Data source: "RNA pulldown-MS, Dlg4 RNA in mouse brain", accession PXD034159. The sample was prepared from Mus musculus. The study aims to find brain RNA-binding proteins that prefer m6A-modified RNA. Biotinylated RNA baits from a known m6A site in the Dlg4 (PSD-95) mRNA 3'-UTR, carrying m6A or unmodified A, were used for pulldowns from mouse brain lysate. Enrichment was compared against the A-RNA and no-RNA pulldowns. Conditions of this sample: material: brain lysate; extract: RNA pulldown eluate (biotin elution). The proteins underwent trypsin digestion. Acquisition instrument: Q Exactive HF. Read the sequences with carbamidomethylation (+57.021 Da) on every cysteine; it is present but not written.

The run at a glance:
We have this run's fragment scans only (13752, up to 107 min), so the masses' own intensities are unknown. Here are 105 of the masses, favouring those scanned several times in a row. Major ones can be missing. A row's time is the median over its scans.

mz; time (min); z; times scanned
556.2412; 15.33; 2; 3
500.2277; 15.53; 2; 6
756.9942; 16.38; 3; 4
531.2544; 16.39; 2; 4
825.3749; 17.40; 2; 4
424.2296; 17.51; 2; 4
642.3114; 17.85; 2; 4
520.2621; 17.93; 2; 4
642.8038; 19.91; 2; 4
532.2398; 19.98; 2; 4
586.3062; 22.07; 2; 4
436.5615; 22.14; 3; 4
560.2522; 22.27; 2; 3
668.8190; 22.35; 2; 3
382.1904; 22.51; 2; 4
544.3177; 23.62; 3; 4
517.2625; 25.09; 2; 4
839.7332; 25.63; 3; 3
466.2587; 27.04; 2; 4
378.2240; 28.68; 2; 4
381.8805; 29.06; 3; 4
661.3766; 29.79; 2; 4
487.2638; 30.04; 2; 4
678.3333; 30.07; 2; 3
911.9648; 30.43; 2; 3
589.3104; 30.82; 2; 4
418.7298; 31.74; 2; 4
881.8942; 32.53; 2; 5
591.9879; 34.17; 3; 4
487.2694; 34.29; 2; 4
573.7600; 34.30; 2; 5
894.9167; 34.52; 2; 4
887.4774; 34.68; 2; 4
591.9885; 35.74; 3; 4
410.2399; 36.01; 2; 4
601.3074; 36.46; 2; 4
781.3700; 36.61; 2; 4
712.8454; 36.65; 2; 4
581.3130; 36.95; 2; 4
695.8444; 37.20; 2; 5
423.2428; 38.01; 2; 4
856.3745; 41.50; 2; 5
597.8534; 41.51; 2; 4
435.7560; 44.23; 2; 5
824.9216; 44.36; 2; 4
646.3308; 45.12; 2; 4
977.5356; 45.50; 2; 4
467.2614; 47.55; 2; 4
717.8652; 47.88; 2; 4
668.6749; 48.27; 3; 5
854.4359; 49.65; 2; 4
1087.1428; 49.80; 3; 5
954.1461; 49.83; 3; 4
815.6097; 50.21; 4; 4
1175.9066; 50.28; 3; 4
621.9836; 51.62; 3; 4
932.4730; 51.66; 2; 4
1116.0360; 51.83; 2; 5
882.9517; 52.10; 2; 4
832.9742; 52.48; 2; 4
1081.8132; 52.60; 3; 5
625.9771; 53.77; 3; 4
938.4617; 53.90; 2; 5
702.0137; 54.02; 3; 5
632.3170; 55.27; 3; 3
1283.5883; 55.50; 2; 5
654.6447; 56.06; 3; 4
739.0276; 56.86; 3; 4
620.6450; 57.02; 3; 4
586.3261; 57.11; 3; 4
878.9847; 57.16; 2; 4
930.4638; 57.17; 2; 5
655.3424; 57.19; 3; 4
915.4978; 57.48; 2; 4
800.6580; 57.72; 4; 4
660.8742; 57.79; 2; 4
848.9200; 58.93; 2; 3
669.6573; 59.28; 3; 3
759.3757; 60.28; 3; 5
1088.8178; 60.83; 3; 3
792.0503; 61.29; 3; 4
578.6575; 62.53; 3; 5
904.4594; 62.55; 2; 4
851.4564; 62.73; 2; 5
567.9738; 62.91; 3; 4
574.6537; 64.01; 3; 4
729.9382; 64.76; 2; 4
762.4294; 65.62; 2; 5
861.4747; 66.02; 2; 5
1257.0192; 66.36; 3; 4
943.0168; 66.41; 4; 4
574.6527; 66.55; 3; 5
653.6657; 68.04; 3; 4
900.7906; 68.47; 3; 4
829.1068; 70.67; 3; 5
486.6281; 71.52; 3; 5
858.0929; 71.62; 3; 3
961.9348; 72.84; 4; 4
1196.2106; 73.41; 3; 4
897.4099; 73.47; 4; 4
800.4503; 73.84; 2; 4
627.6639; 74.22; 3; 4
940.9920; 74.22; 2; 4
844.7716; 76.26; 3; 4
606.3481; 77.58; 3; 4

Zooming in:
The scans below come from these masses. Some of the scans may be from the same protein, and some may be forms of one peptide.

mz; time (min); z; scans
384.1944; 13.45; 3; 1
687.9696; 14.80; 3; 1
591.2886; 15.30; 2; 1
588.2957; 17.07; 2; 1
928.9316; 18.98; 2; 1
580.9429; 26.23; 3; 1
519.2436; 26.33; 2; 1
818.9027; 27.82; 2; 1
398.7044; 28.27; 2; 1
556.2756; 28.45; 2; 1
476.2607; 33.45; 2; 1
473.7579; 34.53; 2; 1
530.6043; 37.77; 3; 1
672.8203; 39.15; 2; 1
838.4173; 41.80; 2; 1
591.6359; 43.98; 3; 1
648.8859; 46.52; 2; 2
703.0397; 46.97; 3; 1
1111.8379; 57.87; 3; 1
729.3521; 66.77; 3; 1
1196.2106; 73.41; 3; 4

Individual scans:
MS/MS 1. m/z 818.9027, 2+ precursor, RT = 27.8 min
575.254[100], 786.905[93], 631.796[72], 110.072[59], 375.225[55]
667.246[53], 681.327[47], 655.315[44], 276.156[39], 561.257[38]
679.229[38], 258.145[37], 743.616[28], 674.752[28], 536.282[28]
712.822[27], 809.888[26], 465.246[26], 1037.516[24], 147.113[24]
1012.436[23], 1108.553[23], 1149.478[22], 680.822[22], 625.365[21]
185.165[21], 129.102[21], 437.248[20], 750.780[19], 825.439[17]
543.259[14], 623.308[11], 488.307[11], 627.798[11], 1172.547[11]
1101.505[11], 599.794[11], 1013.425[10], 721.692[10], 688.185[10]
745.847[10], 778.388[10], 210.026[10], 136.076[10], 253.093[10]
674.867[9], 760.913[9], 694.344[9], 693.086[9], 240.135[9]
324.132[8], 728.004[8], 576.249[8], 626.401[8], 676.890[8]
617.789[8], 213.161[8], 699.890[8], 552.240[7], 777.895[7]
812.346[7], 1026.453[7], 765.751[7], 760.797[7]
Candidates:
* VLDHAM(+15.99)EAEHLVEK	99%
Source protein: Spectrin beta chain (Sptbn2, Q68FG2)
Interpreted peaks: y_1+ (147.113) | y_2+ (276.156) | y_3+ (375.225) | y_4+ (488.307) | y_5+ (625.365) | y_7+ (825.439) | y_9+ (1101.505) | y_10+ (1172.547) | y_11++ (655.315) | y_12++ (712.822) | b_2+ (213.161) | b_4+ (465.246) | b_5+ (536.282) | b_7+ (812.346) | b_9+ (1012.436) | b_10+ (1149.478) | b_10++ (575.254) | b_11++ (631.796) | b_12++ (681.327) | b_13++ (745.847) | y_1-H2O+ (129.102) | y_2-H2O+ (258.145) | y_9-CH4SO+ (1037.516) | y_10-CH4SO+ (1108.553) | y_12-CH4SO++ (680.822) | a_2+ (185.165) | a_4+ (437.248) | prec-CH4SO++ (786.905) | prec-H2O++ (809.888) | internal DH (253.093) | internal DHA (324.132) | Imm-H (110.072)

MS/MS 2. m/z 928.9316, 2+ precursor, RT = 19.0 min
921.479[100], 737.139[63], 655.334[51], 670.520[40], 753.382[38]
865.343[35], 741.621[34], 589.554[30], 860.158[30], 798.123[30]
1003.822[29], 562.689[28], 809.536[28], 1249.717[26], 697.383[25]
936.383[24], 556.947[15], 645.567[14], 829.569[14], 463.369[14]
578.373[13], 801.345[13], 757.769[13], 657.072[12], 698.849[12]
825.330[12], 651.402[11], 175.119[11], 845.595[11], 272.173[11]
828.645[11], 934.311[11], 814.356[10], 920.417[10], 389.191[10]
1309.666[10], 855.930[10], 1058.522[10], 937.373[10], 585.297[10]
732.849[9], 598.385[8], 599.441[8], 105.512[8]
Candidates:
* GSNSDSPPGHPAPAPSPER	90%
Source protein: Ankyrin repeat domain-containing protein 63 (Ankrd63, A2ARS0)
Interpreted peaks: y_1+ (175.119) | y_5+ (585.297) | y_7+ (753.382) | y_9+ (921.479) | y_10+ (1058.522) | y_13+ (1309.666) | y_13++ (655.334) | y_14++ (698.849) | b_10+ (936.383) | prec-NH3++ (920.417) | internal PPGH (389.191)

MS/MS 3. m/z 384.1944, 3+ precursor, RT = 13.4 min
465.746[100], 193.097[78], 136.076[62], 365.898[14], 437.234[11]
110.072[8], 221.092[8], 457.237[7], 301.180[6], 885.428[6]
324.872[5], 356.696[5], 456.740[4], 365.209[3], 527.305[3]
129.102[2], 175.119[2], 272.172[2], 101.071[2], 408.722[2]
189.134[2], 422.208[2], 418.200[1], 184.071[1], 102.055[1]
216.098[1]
Candidates:
* YGAKMEAPQR	50%
* other	50%
Source protein: Predicted gene, 17266 (Gm17266, A0A494BAC1), if the peptide is right
Interpreted peaks: y_1+ (175.119) | y_8++ (465.746) | b_2+ (221.092) | y_8-H2O++ (456.740) | y_8-NH3++ (457.237) | a_2+ (193.097) | Imm-Q (101.071) | Imm-E (102.055) | Imm-Y (136.076)

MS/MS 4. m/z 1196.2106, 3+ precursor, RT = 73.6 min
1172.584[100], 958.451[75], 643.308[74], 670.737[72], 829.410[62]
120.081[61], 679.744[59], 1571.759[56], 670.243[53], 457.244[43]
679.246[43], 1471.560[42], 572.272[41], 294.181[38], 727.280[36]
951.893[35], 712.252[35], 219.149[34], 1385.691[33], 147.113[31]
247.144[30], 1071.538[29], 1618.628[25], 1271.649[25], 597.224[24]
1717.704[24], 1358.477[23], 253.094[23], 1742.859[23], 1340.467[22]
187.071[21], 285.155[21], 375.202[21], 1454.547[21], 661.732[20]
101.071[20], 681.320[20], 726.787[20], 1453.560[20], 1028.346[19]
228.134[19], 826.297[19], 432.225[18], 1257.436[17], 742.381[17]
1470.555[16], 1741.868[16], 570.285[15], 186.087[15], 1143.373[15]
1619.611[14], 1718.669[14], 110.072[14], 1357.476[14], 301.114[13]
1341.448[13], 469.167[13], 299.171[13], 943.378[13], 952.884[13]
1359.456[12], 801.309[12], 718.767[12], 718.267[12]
Candidates: none found

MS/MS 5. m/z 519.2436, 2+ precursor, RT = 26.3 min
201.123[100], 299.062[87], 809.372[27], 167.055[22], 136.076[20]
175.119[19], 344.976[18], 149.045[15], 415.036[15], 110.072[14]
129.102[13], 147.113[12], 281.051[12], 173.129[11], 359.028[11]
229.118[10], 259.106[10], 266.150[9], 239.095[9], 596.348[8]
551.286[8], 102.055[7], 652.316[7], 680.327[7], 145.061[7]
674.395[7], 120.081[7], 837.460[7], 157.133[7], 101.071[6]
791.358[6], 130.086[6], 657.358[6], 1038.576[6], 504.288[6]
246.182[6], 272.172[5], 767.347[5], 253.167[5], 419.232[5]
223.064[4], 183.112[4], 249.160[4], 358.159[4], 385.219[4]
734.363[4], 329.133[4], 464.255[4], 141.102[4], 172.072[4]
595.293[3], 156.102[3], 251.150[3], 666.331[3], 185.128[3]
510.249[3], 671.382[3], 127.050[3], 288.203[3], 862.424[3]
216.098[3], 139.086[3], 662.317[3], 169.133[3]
Candidates:
* DIEESSMVK	99%
Source protein: Neurofilament medium polypeptide (Nefm, P08553)
Interpreted peaks: y_1+ (147.113) | y_2+ (246.182) | y_4+ (464.255) | y_5+ (551.286) | y_6+ (680.327) | y_7+ (809.372) | b_2+ (229.118) | b_3+ (358.159) | y_1-H2O+ (129.102) | y_1-NH3+ (130.086) | y_6-H2O+ (662.317) | y_7-H2O+ (791.358) | a_2+ (201.123) | Imm-E (102.055)
Likely interfering peptide: IRDWYQR/2 at m/z 518.77, with y_1+ (175.119) | b_3+ (385.219) | y_4+ (652.316) | b_5+ (734.363) | y_5+ (767.347) | b_6+ (862.424)

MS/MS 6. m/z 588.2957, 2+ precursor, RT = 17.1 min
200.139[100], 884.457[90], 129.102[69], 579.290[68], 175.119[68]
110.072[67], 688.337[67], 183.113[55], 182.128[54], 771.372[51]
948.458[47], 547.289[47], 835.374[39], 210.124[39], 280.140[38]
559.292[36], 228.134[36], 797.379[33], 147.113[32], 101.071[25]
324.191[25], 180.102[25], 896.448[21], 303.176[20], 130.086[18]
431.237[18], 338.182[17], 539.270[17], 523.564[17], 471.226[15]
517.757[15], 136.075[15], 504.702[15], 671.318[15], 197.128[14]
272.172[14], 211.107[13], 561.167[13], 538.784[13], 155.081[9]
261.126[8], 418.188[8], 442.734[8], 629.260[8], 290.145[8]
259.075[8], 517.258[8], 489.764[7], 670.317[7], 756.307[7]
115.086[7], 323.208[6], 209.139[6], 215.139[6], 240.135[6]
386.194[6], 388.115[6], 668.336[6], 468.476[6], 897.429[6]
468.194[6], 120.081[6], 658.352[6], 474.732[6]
Candidates:
* QVLM(+15.99)EQQQR	99%
Source protein: Intersectin-2 (Itsn2, Q9Z0R6)
Interpreted peaks: y_1+ (175.119) | y_2+ (303.176) | y_3+ (431.237) | y_4+ (559.292) | y_5+ (688.337) | y_6+ (835.374) | y_6++ (418.188) | y_7+ (948.458) | y_7++ (474.732) | b_2+ (228.134) | y_5-NH3+ (671.318) | y_6-CH4SO+ (771.372) | y_7-CH4SO+ (884.457) | y_7-CH4SO++ (442.734) | b_2-H2O+ (210.124) | b_2-NH3+ (211.107) | b_3-H2O+ (323.208) | b_3-NH3+ (324.191) | b_4-NH3+ (471.226) | a_1+ (101.071) | a_2+ (200.139) | prec-H2O++ (579.290) | internal LM(+15.99) (261.126)

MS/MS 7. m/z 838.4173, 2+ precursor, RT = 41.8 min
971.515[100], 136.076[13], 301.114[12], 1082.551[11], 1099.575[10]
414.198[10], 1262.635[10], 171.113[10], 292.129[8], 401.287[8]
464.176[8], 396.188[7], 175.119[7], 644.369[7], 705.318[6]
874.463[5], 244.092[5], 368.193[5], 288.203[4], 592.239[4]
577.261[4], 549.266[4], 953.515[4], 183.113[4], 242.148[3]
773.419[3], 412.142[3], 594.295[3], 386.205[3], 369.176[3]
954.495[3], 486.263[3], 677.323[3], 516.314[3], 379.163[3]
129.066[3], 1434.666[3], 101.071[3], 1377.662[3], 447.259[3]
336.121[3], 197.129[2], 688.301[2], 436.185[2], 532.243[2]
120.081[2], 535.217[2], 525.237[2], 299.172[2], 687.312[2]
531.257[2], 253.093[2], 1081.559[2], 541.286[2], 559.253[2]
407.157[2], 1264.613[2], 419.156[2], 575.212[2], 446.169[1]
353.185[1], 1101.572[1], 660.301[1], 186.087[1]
Candidates:
* IGAGDYQPTEQDILR	99%
Source protein: Guanine nucleotide-binding protein G(o) subunit alpha (Gnao1, P18872)
Interpreted peaks: y_1+ (175.119) | y_2+ (288.203) | y_3+ (401.287) | y_4+ (516.314) | y_5+ (644.369) | y_6+ (773.419) | y_7+ (874.463) | y_8+ (971.515) | y_8++ (486.263) | y_9+ (1099.575) | y_10+ (1262.635) | y_11+ (1377.662) | b_2+ (171.113) | b_3+ (242.148) | b_4+ (299.172) | b_5+ (414.198) | b_6+ (577.261) | b_7+ (705.318) | y_8-H2O+ (953.515) | y_8-NH3+ (954.495) | y_9-H2O+ (1081.559) | y_9-NH3+ (1082.551) | y_9-H2O++ (541.286) | b_5-H2O+ (396.188) | b_6-H2O+ (559.253) | b_7-H2O+ (687.312) | b_7-NH3+ (688.301) | a_5+ (386.205) | a_6+ (549.266) | a_7+ (677.323) | internal GA (129.066) | internal GAG (186.087) | internal QD (244.092) | internal YQ (292.129) | internal GAGD (301.114) | internal GDY (336.121) | internal DYQ (407.157) | internal GDYQ (464.176) | Imm-Q (101.071) | Imm-Y (136.076)

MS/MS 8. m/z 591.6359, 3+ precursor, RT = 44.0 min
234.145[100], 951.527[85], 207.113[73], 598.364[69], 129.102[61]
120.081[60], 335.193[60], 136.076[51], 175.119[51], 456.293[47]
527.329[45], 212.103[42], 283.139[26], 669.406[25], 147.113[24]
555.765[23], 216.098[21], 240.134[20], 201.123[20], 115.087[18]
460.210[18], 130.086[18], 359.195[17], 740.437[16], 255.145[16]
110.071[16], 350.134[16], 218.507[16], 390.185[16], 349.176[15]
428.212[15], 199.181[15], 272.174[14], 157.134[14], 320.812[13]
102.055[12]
Candidates:
* SFDSASQVPNAAAAAIPR	99%
Source protein: Cytospin-A (Specc1l, Q2KN98)
Interpreted peaks: y_1+ (175.119) | y_2+ (272.174) | y_4+ (456.293) | y_5+ (527.329) | y_6+ (598.364) | y_7+ (669.406) | y_8+ (740.437) | y_10+ (951.527) | b_3+ (350.134) | y_2-NH3+ (255.145) | a_2+ (207.113) | internal PN (212.103) | internal SQ (216.098) | internal PNA (283.139) | Imm-F (120.081)

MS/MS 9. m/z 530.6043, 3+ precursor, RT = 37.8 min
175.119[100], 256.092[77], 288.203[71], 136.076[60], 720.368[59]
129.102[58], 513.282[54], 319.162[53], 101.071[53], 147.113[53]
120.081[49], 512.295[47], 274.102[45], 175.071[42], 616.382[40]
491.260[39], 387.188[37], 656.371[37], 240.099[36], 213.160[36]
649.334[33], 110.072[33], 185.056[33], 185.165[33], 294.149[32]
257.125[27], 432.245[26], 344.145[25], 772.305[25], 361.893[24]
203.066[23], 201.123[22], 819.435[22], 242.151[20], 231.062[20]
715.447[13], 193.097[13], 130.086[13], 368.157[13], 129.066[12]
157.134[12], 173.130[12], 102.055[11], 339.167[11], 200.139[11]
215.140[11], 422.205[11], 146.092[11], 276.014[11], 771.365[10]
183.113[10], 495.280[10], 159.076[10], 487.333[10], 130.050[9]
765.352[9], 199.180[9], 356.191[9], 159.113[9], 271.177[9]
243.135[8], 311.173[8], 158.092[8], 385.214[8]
Candidates:
* DSAIQQQVANLQM(+15.99)K	99%
Source protein: Cytoplasmic dynein 1 heavy chain 1 (Dync1h1, Q9JHU4)
Interpreted peaks: y_1+ (147.113) | y_2+ (294.149) | y_3+ (422.205) | y_5+ (649.334) | y_6+ (720.368) | y_7+ (819.435) | b_2+ (203.066) | b_3+ (274.102) | b_4+ (387.188) | b_7+ (771.365) | y_1-H2O+ (129.102) | y_1-NH3+ (130.086) | y_6-CH4SO+ (656.371) | b_2-H2O+ (185.056) | b_3-H2O+ (256.092) | a_2+ (175.071) | internal QQV (356.191) | Imm-Q (101.071)

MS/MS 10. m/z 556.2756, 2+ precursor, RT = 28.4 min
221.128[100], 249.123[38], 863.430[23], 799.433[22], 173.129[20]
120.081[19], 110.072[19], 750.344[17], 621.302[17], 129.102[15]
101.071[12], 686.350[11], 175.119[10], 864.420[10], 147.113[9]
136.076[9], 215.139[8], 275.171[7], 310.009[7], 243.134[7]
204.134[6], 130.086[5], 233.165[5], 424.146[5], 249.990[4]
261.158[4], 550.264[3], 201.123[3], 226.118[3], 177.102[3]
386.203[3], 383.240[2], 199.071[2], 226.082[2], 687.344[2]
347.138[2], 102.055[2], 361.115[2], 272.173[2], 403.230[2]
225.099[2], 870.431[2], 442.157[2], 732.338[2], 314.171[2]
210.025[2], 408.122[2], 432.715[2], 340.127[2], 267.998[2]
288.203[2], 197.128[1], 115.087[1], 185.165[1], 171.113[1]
Candidates:
* TFLEAM(+15.99)QAGK	99%
Source protein: Ankyrin repeat domain-containing protein 63 (Ankrd63, A2ARS0)
Interpreted peaks: y_1+ (147.113) | y_2+ (204.134) | y_3+ (275.171) | y_4+ (403.230) | y_5+ (550.264) | y_6+ (621.302) | y_7+ (750.344) | y_8+ (863.430) | b_2+ (249.123) | y_1-H2O+ (129.102) | y_1-NH3+ (130.086) | y_4-NH3+ (386.203) | y_7-CH4SO+ (686.350) | y_7-H2O+ (732.338) | y_8-CH4SO+ (799.433) | a_2+ (221.128) | internal LE-CO (215.139) | internal FL-CO (233.165) | internal LE (243.134) | internal FL (261.158) | internal LEA (314.171) | internal AM(+15.99)Q (347.138) | Imm-Q (101.071) | Imm-E (102.055) | Imm-F (120.081)

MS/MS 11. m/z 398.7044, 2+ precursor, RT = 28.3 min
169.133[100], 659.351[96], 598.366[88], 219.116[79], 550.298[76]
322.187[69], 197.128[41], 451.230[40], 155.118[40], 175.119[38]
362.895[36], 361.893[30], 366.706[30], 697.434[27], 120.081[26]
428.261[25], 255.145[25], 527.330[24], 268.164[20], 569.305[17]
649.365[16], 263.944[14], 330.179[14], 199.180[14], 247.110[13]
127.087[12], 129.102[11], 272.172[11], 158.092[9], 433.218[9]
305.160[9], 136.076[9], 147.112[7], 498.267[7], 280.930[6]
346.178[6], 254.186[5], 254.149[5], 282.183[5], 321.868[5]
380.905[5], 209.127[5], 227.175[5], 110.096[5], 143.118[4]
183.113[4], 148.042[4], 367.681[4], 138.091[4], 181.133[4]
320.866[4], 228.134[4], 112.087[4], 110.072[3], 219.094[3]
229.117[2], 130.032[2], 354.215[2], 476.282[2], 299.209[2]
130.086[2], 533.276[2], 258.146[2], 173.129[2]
Candidates: none found

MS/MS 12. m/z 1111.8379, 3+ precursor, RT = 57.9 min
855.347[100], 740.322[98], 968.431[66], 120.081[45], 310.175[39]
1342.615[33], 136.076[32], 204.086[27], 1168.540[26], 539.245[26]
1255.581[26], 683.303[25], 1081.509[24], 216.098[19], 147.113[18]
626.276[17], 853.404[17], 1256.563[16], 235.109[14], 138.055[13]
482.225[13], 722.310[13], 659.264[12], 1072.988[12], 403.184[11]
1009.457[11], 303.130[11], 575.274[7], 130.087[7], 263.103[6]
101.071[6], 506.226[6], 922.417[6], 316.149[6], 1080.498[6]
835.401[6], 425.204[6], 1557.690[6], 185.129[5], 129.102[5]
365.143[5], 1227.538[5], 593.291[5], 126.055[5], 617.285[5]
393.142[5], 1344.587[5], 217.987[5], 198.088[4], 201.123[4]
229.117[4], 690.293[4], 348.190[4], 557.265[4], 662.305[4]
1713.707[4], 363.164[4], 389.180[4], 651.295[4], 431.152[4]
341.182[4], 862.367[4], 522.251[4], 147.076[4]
Candidates:
* LAYSSAM(+15.99)LSSAESSLDFSQSSSLLN(+0.98)GGSGGDYK	99%
Source protein: Neurofilament medium polypeptide (Nefm, P08553)
Interpreted peaks: y_1+ (147.113) | y_2+ (310.175) | y_3+ (425.204) | y_4+ (482.225) | y_5+ (539.245) | y_6+ (626.276) | y_7+ (683.303) | y_9+ (855.347) | y_10+ (968.431) | y_11+ (1081.509) | y_12+ (1168.540) | y_13+ (1255.581) | y_14+ (1342.615) | y_16+ (1557.690) | b_2+ (185.129) | b_3+ (348.190) | b_5+ (522.251) | b_6+ (593.291) | b_7+ (740.322) | b_8+ (853.404) | b_12+ (1227.538) | y_1-H2O+ (129.102) | y_1-NH3+ (130.087) | y_2-NH3++ (147.076) | b_6-H2O+ (575.274) | b_7-H2O+ (722.310) | b_8-H2O+ (835.401) | b_9-H2O+ (922.417) | b_10-H2O+ (1009.457) | b_11-H2O+ (1080.498) | internal SQ-H2O (198.088) | internal LS (201.123) | internal SQ (216.098) | internal LD (229.117) | internal AY (235.109) | internal DF (263.103) | internal SQS (303.130) | internal SLD (316.149) | internal FSQ (363.164) | internal SSAM(+15.99) (393.142) | internal SSLD (403.184) | Imm-Q (101.071) | Imm-F (120.081) | Imm-Y (136.076)

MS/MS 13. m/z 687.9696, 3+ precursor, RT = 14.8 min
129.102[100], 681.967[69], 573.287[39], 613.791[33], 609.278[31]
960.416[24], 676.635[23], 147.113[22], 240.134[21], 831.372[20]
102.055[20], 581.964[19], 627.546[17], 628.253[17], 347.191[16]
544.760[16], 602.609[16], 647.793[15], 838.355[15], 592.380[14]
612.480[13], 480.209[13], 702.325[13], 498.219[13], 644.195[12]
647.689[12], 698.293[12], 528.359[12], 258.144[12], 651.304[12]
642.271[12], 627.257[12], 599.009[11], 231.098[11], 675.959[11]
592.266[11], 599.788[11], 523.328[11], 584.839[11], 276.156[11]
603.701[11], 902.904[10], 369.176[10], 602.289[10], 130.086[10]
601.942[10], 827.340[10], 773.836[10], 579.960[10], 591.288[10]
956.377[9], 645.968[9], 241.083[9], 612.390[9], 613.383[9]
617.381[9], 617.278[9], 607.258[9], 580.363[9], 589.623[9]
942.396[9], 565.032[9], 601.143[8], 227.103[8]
Candidates:
* EEKEEAEEKEEEPEAEK	99%
Source protein: Neurofilament medium polypeptide (Nefm, P08553)
Interpreted peaks: y_1+ (147.113) | y_2+ (276.156) | y_3+ (347.191) | y_5+ (573.287) | y_6+ (702.325) | y_7+ (831.372) | y_8+ (960.416) | y_9++ (544.760) | y_10++ (609.278) | y_13++ (773.836) | y_14++ (838.355) | y_15+++ (601.942) | y_1-H2O+ (129.102) | y_1-NH3+ (130.086) | y_2-H2O+ (258.144) | y_8-H2O+ (942.396) | b_2-H2O+ (241.083) | b_3-H2O+ (369.176) | b_4-H2O+ (498.219) | b_5-H2O+ (627.257) | b_5-NH3+ (628.253) | b_6-H2O+ (698.293) | b_7-H2O+ (827.340) | b_8-H2O+ (956.377) | b_10-H2O++ (607.258) | a_1+ (102.055) | a_2+ (231.098) | prec-H2O+++ (681.967) | internal EP (227.103)

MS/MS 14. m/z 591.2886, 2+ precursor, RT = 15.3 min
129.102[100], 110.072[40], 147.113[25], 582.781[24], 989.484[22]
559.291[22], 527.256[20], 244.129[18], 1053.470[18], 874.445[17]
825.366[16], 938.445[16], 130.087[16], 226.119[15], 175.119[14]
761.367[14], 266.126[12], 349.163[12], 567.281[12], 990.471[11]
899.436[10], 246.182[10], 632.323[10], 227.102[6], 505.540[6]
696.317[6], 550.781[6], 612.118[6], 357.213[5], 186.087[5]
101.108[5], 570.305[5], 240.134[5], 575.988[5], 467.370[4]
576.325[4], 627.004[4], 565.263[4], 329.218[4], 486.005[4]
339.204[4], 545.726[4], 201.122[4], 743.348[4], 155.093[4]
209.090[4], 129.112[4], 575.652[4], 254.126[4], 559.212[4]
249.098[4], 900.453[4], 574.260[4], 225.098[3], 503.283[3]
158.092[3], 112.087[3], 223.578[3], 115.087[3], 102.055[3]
Candidates:
* KDIEESSM(+15.99)VK	99%
Source protein: Neurofilament medium polypeptide (Nefm, P08553)
Interpreted peaks: y_1+ (147.113) | y_2+ (246.182) | y_5+ (567.281) | y_6+ (696.317) | y_7+ (825.366) | y_8+ (938.445) | y_9+ (1053.470) | b_2+ (244.129) | b_3+ (357.213) | y_1-H2O+ (129.102) | y_1-NH3+ (130.087) | y_5-CH4SO+ (503.283) | y_6-CH4SO+ (632.323) | y_7-CH4SO+ (761.367) | y_9-CH4SO+ (989.484) | b_2-H2O+ (226.119) | b_2-NH3+ (227.102) | b_3-H2O+ (339.204) | a_1+ (101.108) | a_3+ (329.218) | prec-CH4SO++ (559.291) | prec-NH3++ (582.781) | Imm-E (102.055)

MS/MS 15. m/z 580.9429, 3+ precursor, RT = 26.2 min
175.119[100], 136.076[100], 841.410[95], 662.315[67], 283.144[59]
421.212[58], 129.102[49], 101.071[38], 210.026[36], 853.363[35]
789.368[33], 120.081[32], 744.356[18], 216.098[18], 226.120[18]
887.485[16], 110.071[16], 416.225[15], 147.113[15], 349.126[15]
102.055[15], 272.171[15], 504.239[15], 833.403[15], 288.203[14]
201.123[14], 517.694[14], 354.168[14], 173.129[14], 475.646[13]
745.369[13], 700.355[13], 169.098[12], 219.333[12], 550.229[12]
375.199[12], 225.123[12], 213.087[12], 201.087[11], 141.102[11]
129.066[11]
Candidates: no confident match

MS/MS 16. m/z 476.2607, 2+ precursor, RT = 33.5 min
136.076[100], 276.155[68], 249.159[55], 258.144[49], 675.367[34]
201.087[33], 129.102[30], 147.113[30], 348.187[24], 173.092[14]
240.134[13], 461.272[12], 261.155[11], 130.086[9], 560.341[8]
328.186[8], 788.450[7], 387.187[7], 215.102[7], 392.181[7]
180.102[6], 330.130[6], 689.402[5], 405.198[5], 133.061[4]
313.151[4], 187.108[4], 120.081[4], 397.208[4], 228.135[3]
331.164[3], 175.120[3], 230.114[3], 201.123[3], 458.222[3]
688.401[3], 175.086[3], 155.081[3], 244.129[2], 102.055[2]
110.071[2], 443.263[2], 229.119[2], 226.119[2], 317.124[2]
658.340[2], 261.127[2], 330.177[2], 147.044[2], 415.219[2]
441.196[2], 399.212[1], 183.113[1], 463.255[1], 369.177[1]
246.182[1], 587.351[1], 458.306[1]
Candidates:
* YLDVISNK	99%
Source protein: KH domain-containing, RNA-binding, signal transduction-associated protein 2 (Khdrbs2, Q9WU01)
Interpreted peaks: y_1+ (147.113) | y_2+ (261.155) | y_3+ (348.187) | y_4+ (461.272) | y_5+ (560.341) | y_6+ (675.367) | y_7+ (788.450) | b_3+ (392.181) | y_1-H2O+ (129.102) | y_1-NH3+ (130.086) | y_2-NH3+ (244.129) | y_3-H2O+ (330.177) | y_3-NH3+ (331.164) | y_4-H2O+ (443.263) | y_6-NH3+ (658.340) | a_2+ (249.159) | internal IS-H2O (183.113) | internal DV-CO (187.108) | internal IS (201.123) | internal DV (215.102) | internal LD (229.119) | internal LDV (328.186) | internal DVIS (415.219) | Imm-Y (136.076)

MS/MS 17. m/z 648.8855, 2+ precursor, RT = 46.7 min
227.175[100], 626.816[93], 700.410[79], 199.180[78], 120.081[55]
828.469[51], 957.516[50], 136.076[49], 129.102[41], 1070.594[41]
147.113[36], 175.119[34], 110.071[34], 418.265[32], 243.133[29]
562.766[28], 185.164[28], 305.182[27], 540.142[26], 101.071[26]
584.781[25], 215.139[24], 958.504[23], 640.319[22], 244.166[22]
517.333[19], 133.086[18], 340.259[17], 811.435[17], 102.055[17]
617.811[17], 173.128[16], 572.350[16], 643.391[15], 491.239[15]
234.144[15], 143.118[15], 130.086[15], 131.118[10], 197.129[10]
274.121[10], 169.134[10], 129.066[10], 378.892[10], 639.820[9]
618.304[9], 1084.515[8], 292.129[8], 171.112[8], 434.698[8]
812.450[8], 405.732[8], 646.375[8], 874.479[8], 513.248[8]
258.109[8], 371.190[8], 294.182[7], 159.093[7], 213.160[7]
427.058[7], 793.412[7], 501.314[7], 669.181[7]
Candidates:
* LLLEQGAAVNLR	99%
Source protein: Ankyrin repeat domain-containing protein 63 (Ankrd63, A2ARS0)
Interpreted peaks: y_1+ (175.119) | y_4+ (501.314) | y_5+ (572.350) | y_6+ (643.391) | y_7+ (700.410) | y_8+ (828.469) | y_9+ (957.516) | y_10+ (1070.594) | b_2+ (227.175) | b_3+ (340.259) | y_8-NH3+ (811.435) | a_2+ (199.180) | internal LEQ (371.190) | Imm-Q (101.071) | Imm-E (102.055)

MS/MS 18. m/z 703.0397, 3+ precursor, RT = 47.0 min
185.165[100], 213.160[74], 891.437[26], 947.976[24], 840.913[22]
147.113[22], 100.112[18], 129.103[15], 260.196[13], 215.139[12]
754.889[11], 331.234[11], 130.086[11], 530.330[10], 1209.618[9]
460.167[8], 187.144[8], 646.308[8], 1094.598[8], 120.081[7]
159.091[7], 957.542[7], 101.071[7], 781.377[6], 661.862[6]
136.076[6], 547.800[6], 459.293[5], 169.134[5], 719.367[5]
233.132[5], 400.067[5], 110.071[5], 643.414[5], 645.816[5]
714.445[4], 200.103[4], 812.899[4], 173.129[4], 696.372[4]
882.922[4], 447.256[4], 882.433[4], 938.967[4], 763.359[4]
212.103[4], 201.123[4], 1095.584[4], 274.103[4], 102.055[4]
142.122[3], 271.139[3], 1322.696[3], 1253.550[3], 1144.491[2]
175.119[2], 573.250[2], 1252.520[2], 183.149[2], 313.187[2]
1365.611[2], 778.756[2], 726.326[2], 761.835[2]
Candidates:
* IVITGDADIDHDQALAQAIK	99%
Source protein: Band 4.1-like protein 3 (Epb41l3, Q9WV92)
Interpreted peaks: y_1+ (147.113) | y_2+ (260.196) | y_3+ (331.234) | y_4+ (459.293) | y_5+ (530.330) | y_6+ (643.414) | y_7+ (714.445) | y_9+ (957.542) | y_10+ (1094.598) | y_10++ (547.800) | y_11+ (1209.618) | y_12+ (1322.696) | y_12++ (661.862) | y_13++ (719.367) | y_14++ (754.889) | y_16++ (840.913) | y_17++ (891.437) | y_18++ (947.976) | b_2+ (213.160) | y_1-H2O+ (129.103) | y_1-NH3+ (130.086) | y_17-H2O++ (882.433) | y_17-NH3++ (882.922) | y_18-H2O++ (938.967) | a_2+ (185.165) | internal IT-CO (187.144) | internal QA (200.103) | internal IT (215.139) | internal AQA (271.139) | internal TGD (274.103) | internal QAL (313.187) | Imm-Q (101.071) | Imm-H (110.071)

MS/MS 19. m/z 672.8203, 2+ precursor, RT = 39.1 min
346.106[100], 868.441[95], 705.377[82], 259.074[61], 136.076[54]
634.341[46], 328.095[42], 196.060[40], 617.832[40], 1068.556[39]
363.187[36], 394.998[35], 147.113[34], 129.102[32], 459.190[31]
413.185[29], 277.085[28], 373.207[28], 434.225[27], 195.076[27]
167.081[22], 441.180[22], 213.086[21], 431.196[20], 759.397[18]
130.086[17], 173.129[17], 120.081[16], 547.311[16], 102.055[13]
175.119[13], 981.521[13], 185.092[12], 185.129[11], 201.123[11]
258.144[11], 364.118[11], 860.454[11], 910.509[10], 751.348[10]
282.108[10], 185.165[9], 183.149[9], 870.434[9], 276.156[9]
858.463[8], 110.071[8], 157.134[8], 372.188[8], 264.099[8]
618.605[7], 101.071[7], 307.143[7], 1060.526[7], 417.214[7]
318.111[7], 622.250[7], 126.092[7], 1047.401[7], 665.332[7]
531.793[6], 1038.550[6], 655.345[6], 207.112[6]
Candidates:
* EM(+15.99)SLYASLASEK	99%
Source protein: Microtubule-associated protein 1B (Map1b, P14873)
Interpreted peaks: y_1+ (147.113) | y_2+ (276.156) | y_3+ (363.187) | y_4+ (434.225) | y_5+ (547.311) | y_6+ (634.341) | y_7+ (705.377) | y_8+ (868.441) | y_9+ (981.521) | y_10+ (1068.556) | b_2+ (277.085) | b_3+ (364.118) | y_1-H2O+ (129.102) | y_1-NH3+ (130.086) | y_2-H2O+ (258.144) | b_2-CH4SO+ (213.086) | b_2-H2O+ (259.074) | b_3-H2O+ (346.106) | b_4-H2O+ (459.190) | b_5-H2O+ (622.250) | a_1+ (102.055) | internal LA-CO (157.134) | internal SL-CO (173.129) | internal LA (185.129) | internal SL (201.123) | Imm-Y (136.076)

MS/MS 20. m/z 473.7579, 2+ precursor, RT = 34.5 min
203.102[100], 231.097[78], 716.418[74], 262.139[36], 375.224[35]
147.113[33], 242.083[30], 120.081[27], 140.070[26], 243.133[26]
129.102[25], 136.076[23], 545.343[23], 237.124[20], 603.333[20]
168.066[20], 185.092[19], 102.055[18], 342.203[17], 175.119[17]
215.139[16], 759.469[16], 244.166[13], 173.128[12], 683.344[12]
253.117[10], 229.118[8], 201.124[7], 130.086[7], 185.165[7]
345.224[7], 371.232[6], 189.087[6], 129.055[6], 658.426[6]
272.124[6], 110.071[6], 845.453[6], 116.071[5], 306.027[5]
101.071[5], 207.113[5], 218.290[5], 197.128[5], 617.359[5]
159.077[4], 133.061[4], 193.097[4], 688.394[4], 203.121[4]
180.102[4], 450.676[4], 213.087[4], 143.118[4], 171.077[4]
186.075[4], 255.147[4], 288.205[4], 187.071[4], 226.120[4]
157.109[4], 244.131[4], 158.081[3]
Candidates:
* TELEVLDK	99%
Source protein: Intersectin-2 (Itsn2, Q9Z0R6)
Interpreted peaks: y_1+ (147.113) | y_2+ (262.139) | y_3+ (375.224) | y_5+ (603.333) | y_6+ (716.418) | y_7+ (845.453) | b_2+ (231.097) | y_1-H2O+ (129.102) | y_1-NH3+ (130.086) | y_2-H2O+ (244.131) | b_2-H2O+ (213.087) | a_2+ (203.102) | internal EV-CO (201.124) | internal EL-CO (215.139) | internal EV (229.118) | internal EL (243.133) | internal LEV (342.203) | Imm-E (102.055)
Likely interfering peptide: STTITVGLR/2 at m/z 474.28, with y_1+ (175.119) | b_2+ (189.087) | y_2+ (288.205) | y_3+ (345.224) | y_5+ (545.343) | y_6+ (658.426) | y_7+ (759.469)

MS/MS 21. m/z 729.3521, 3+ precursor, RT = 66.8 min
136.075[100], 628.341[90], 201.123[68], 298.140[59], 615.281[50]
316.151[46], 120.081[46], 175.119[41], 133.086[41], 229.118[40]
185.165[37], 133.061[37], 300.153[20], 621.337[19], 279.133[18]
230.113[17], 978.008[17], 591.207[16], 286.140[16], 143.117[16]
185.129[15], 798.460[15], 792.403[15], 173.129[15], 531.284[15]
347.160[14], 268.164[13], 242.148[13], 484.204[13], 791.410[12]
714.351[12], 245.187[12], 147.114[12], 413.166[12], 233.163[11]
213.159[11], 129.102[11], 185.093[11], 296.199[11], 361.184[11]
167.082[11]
Candidates:
* DLFAN(+0.98)TVLSGGSTMYPGIADR	75%
* other	25%
Source protein: Beta-actin-like protein 2 (Actbl2, Q8BFZ3), if the peptide is right
Interpreted peaks: y_1+ (175.119) | y_3+ (361.184) | y_5+ (531.284) | y_6+ (628.341) | y_7+ (791.410) | b_2+ (229.118) | a_2+ (201.123) | internal GIA (242.148) | internal PGI (268.164) | internal N(+0.98)TV-H2O (298.140) | internal IAD (300.153) | internal N(+0.98)TV (316.151) | Imm-F (120.081) | Imm-Y (136.075)

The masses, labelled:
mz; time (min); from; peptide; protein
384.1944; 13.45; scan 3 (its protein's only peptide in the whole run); YGAKMEAPQR (uncertain); Predicted gene, 17266 (A0A494BAC1), if the peptide is right (rests on one peptide)
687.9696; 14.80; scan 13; EEKEEAEEKEEEPEAEK; Nefm
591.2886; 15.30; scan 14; KDIEESSM(+15.99)VK; Nefm
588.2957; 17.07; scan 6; QVLM(+15.99)EQQQR; Itsn2
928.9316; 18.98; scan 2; GSNSDSPPGHPAPAPSPER; Ankrd63
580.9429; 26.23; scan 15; not assigned; -
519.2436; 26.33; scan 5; DIEESSMVK; Nefm
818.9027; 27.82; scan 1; VLDHAM(+15.99)EAEHLVEK; Sptbn2
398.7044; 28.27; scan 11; not assigned; -
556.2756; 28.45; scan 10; TFLEAM(+15.99)QAGK; Ankrd63
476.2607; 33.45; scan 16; YLDVISNK; Khdrbs2
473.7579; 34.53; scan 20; TELEVLDK; Itsn2
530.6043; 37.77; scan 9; DSAIQQQVANLQM(+15.99)K; Dync1h1
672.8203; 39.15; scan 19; EM(+15.99)SLYASLASEK; Map1b
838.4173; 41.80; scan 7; IGAGDYQPTEQDILR; Gnao1
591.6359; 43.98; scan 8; SFDSASQVPNAAAAAIPR; Specc1l
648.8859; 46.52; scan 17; LLLEQGAAVNLR; Ankrd63
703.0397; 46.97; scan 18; IVITGDADIDHDQALAQAIK; Epb41l3
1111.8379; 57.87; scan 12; LAYSSAM(+15.99)LSSAESSLDFSQSSSLLN(+0.98)GGSGGDYK; Nefm
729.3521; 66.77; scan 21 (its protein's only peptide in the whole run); DLFAN(+0.98)TVLSGGSTMYPGIADR (uncertain); Actbl2, if the peptide is right (rests on one peptide)
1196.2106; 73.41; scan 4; not assigned; -

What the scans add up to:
- Scans 2, 10 and 17: 3 peptides of Ankyrin repeat domain-containing protein 63 (Ankrd63, A2ARS0). These scans cover residues 15-24, 69-80 and 188-206 of its 390 residues.
- Scans 5, 12, 13 and 14: 4 peptides of Neurofilament medium polypeptide (Nefm, P08553). These scans cover residues 61-93, 206-215 and 485-501 of its 848 residues.
- Scans 6 and 20: 2 peptides of Intersectin-2 (Itsn2, Q9Z0R6). These scans cover residues 384-392 and 522-529 of its 1659 residues.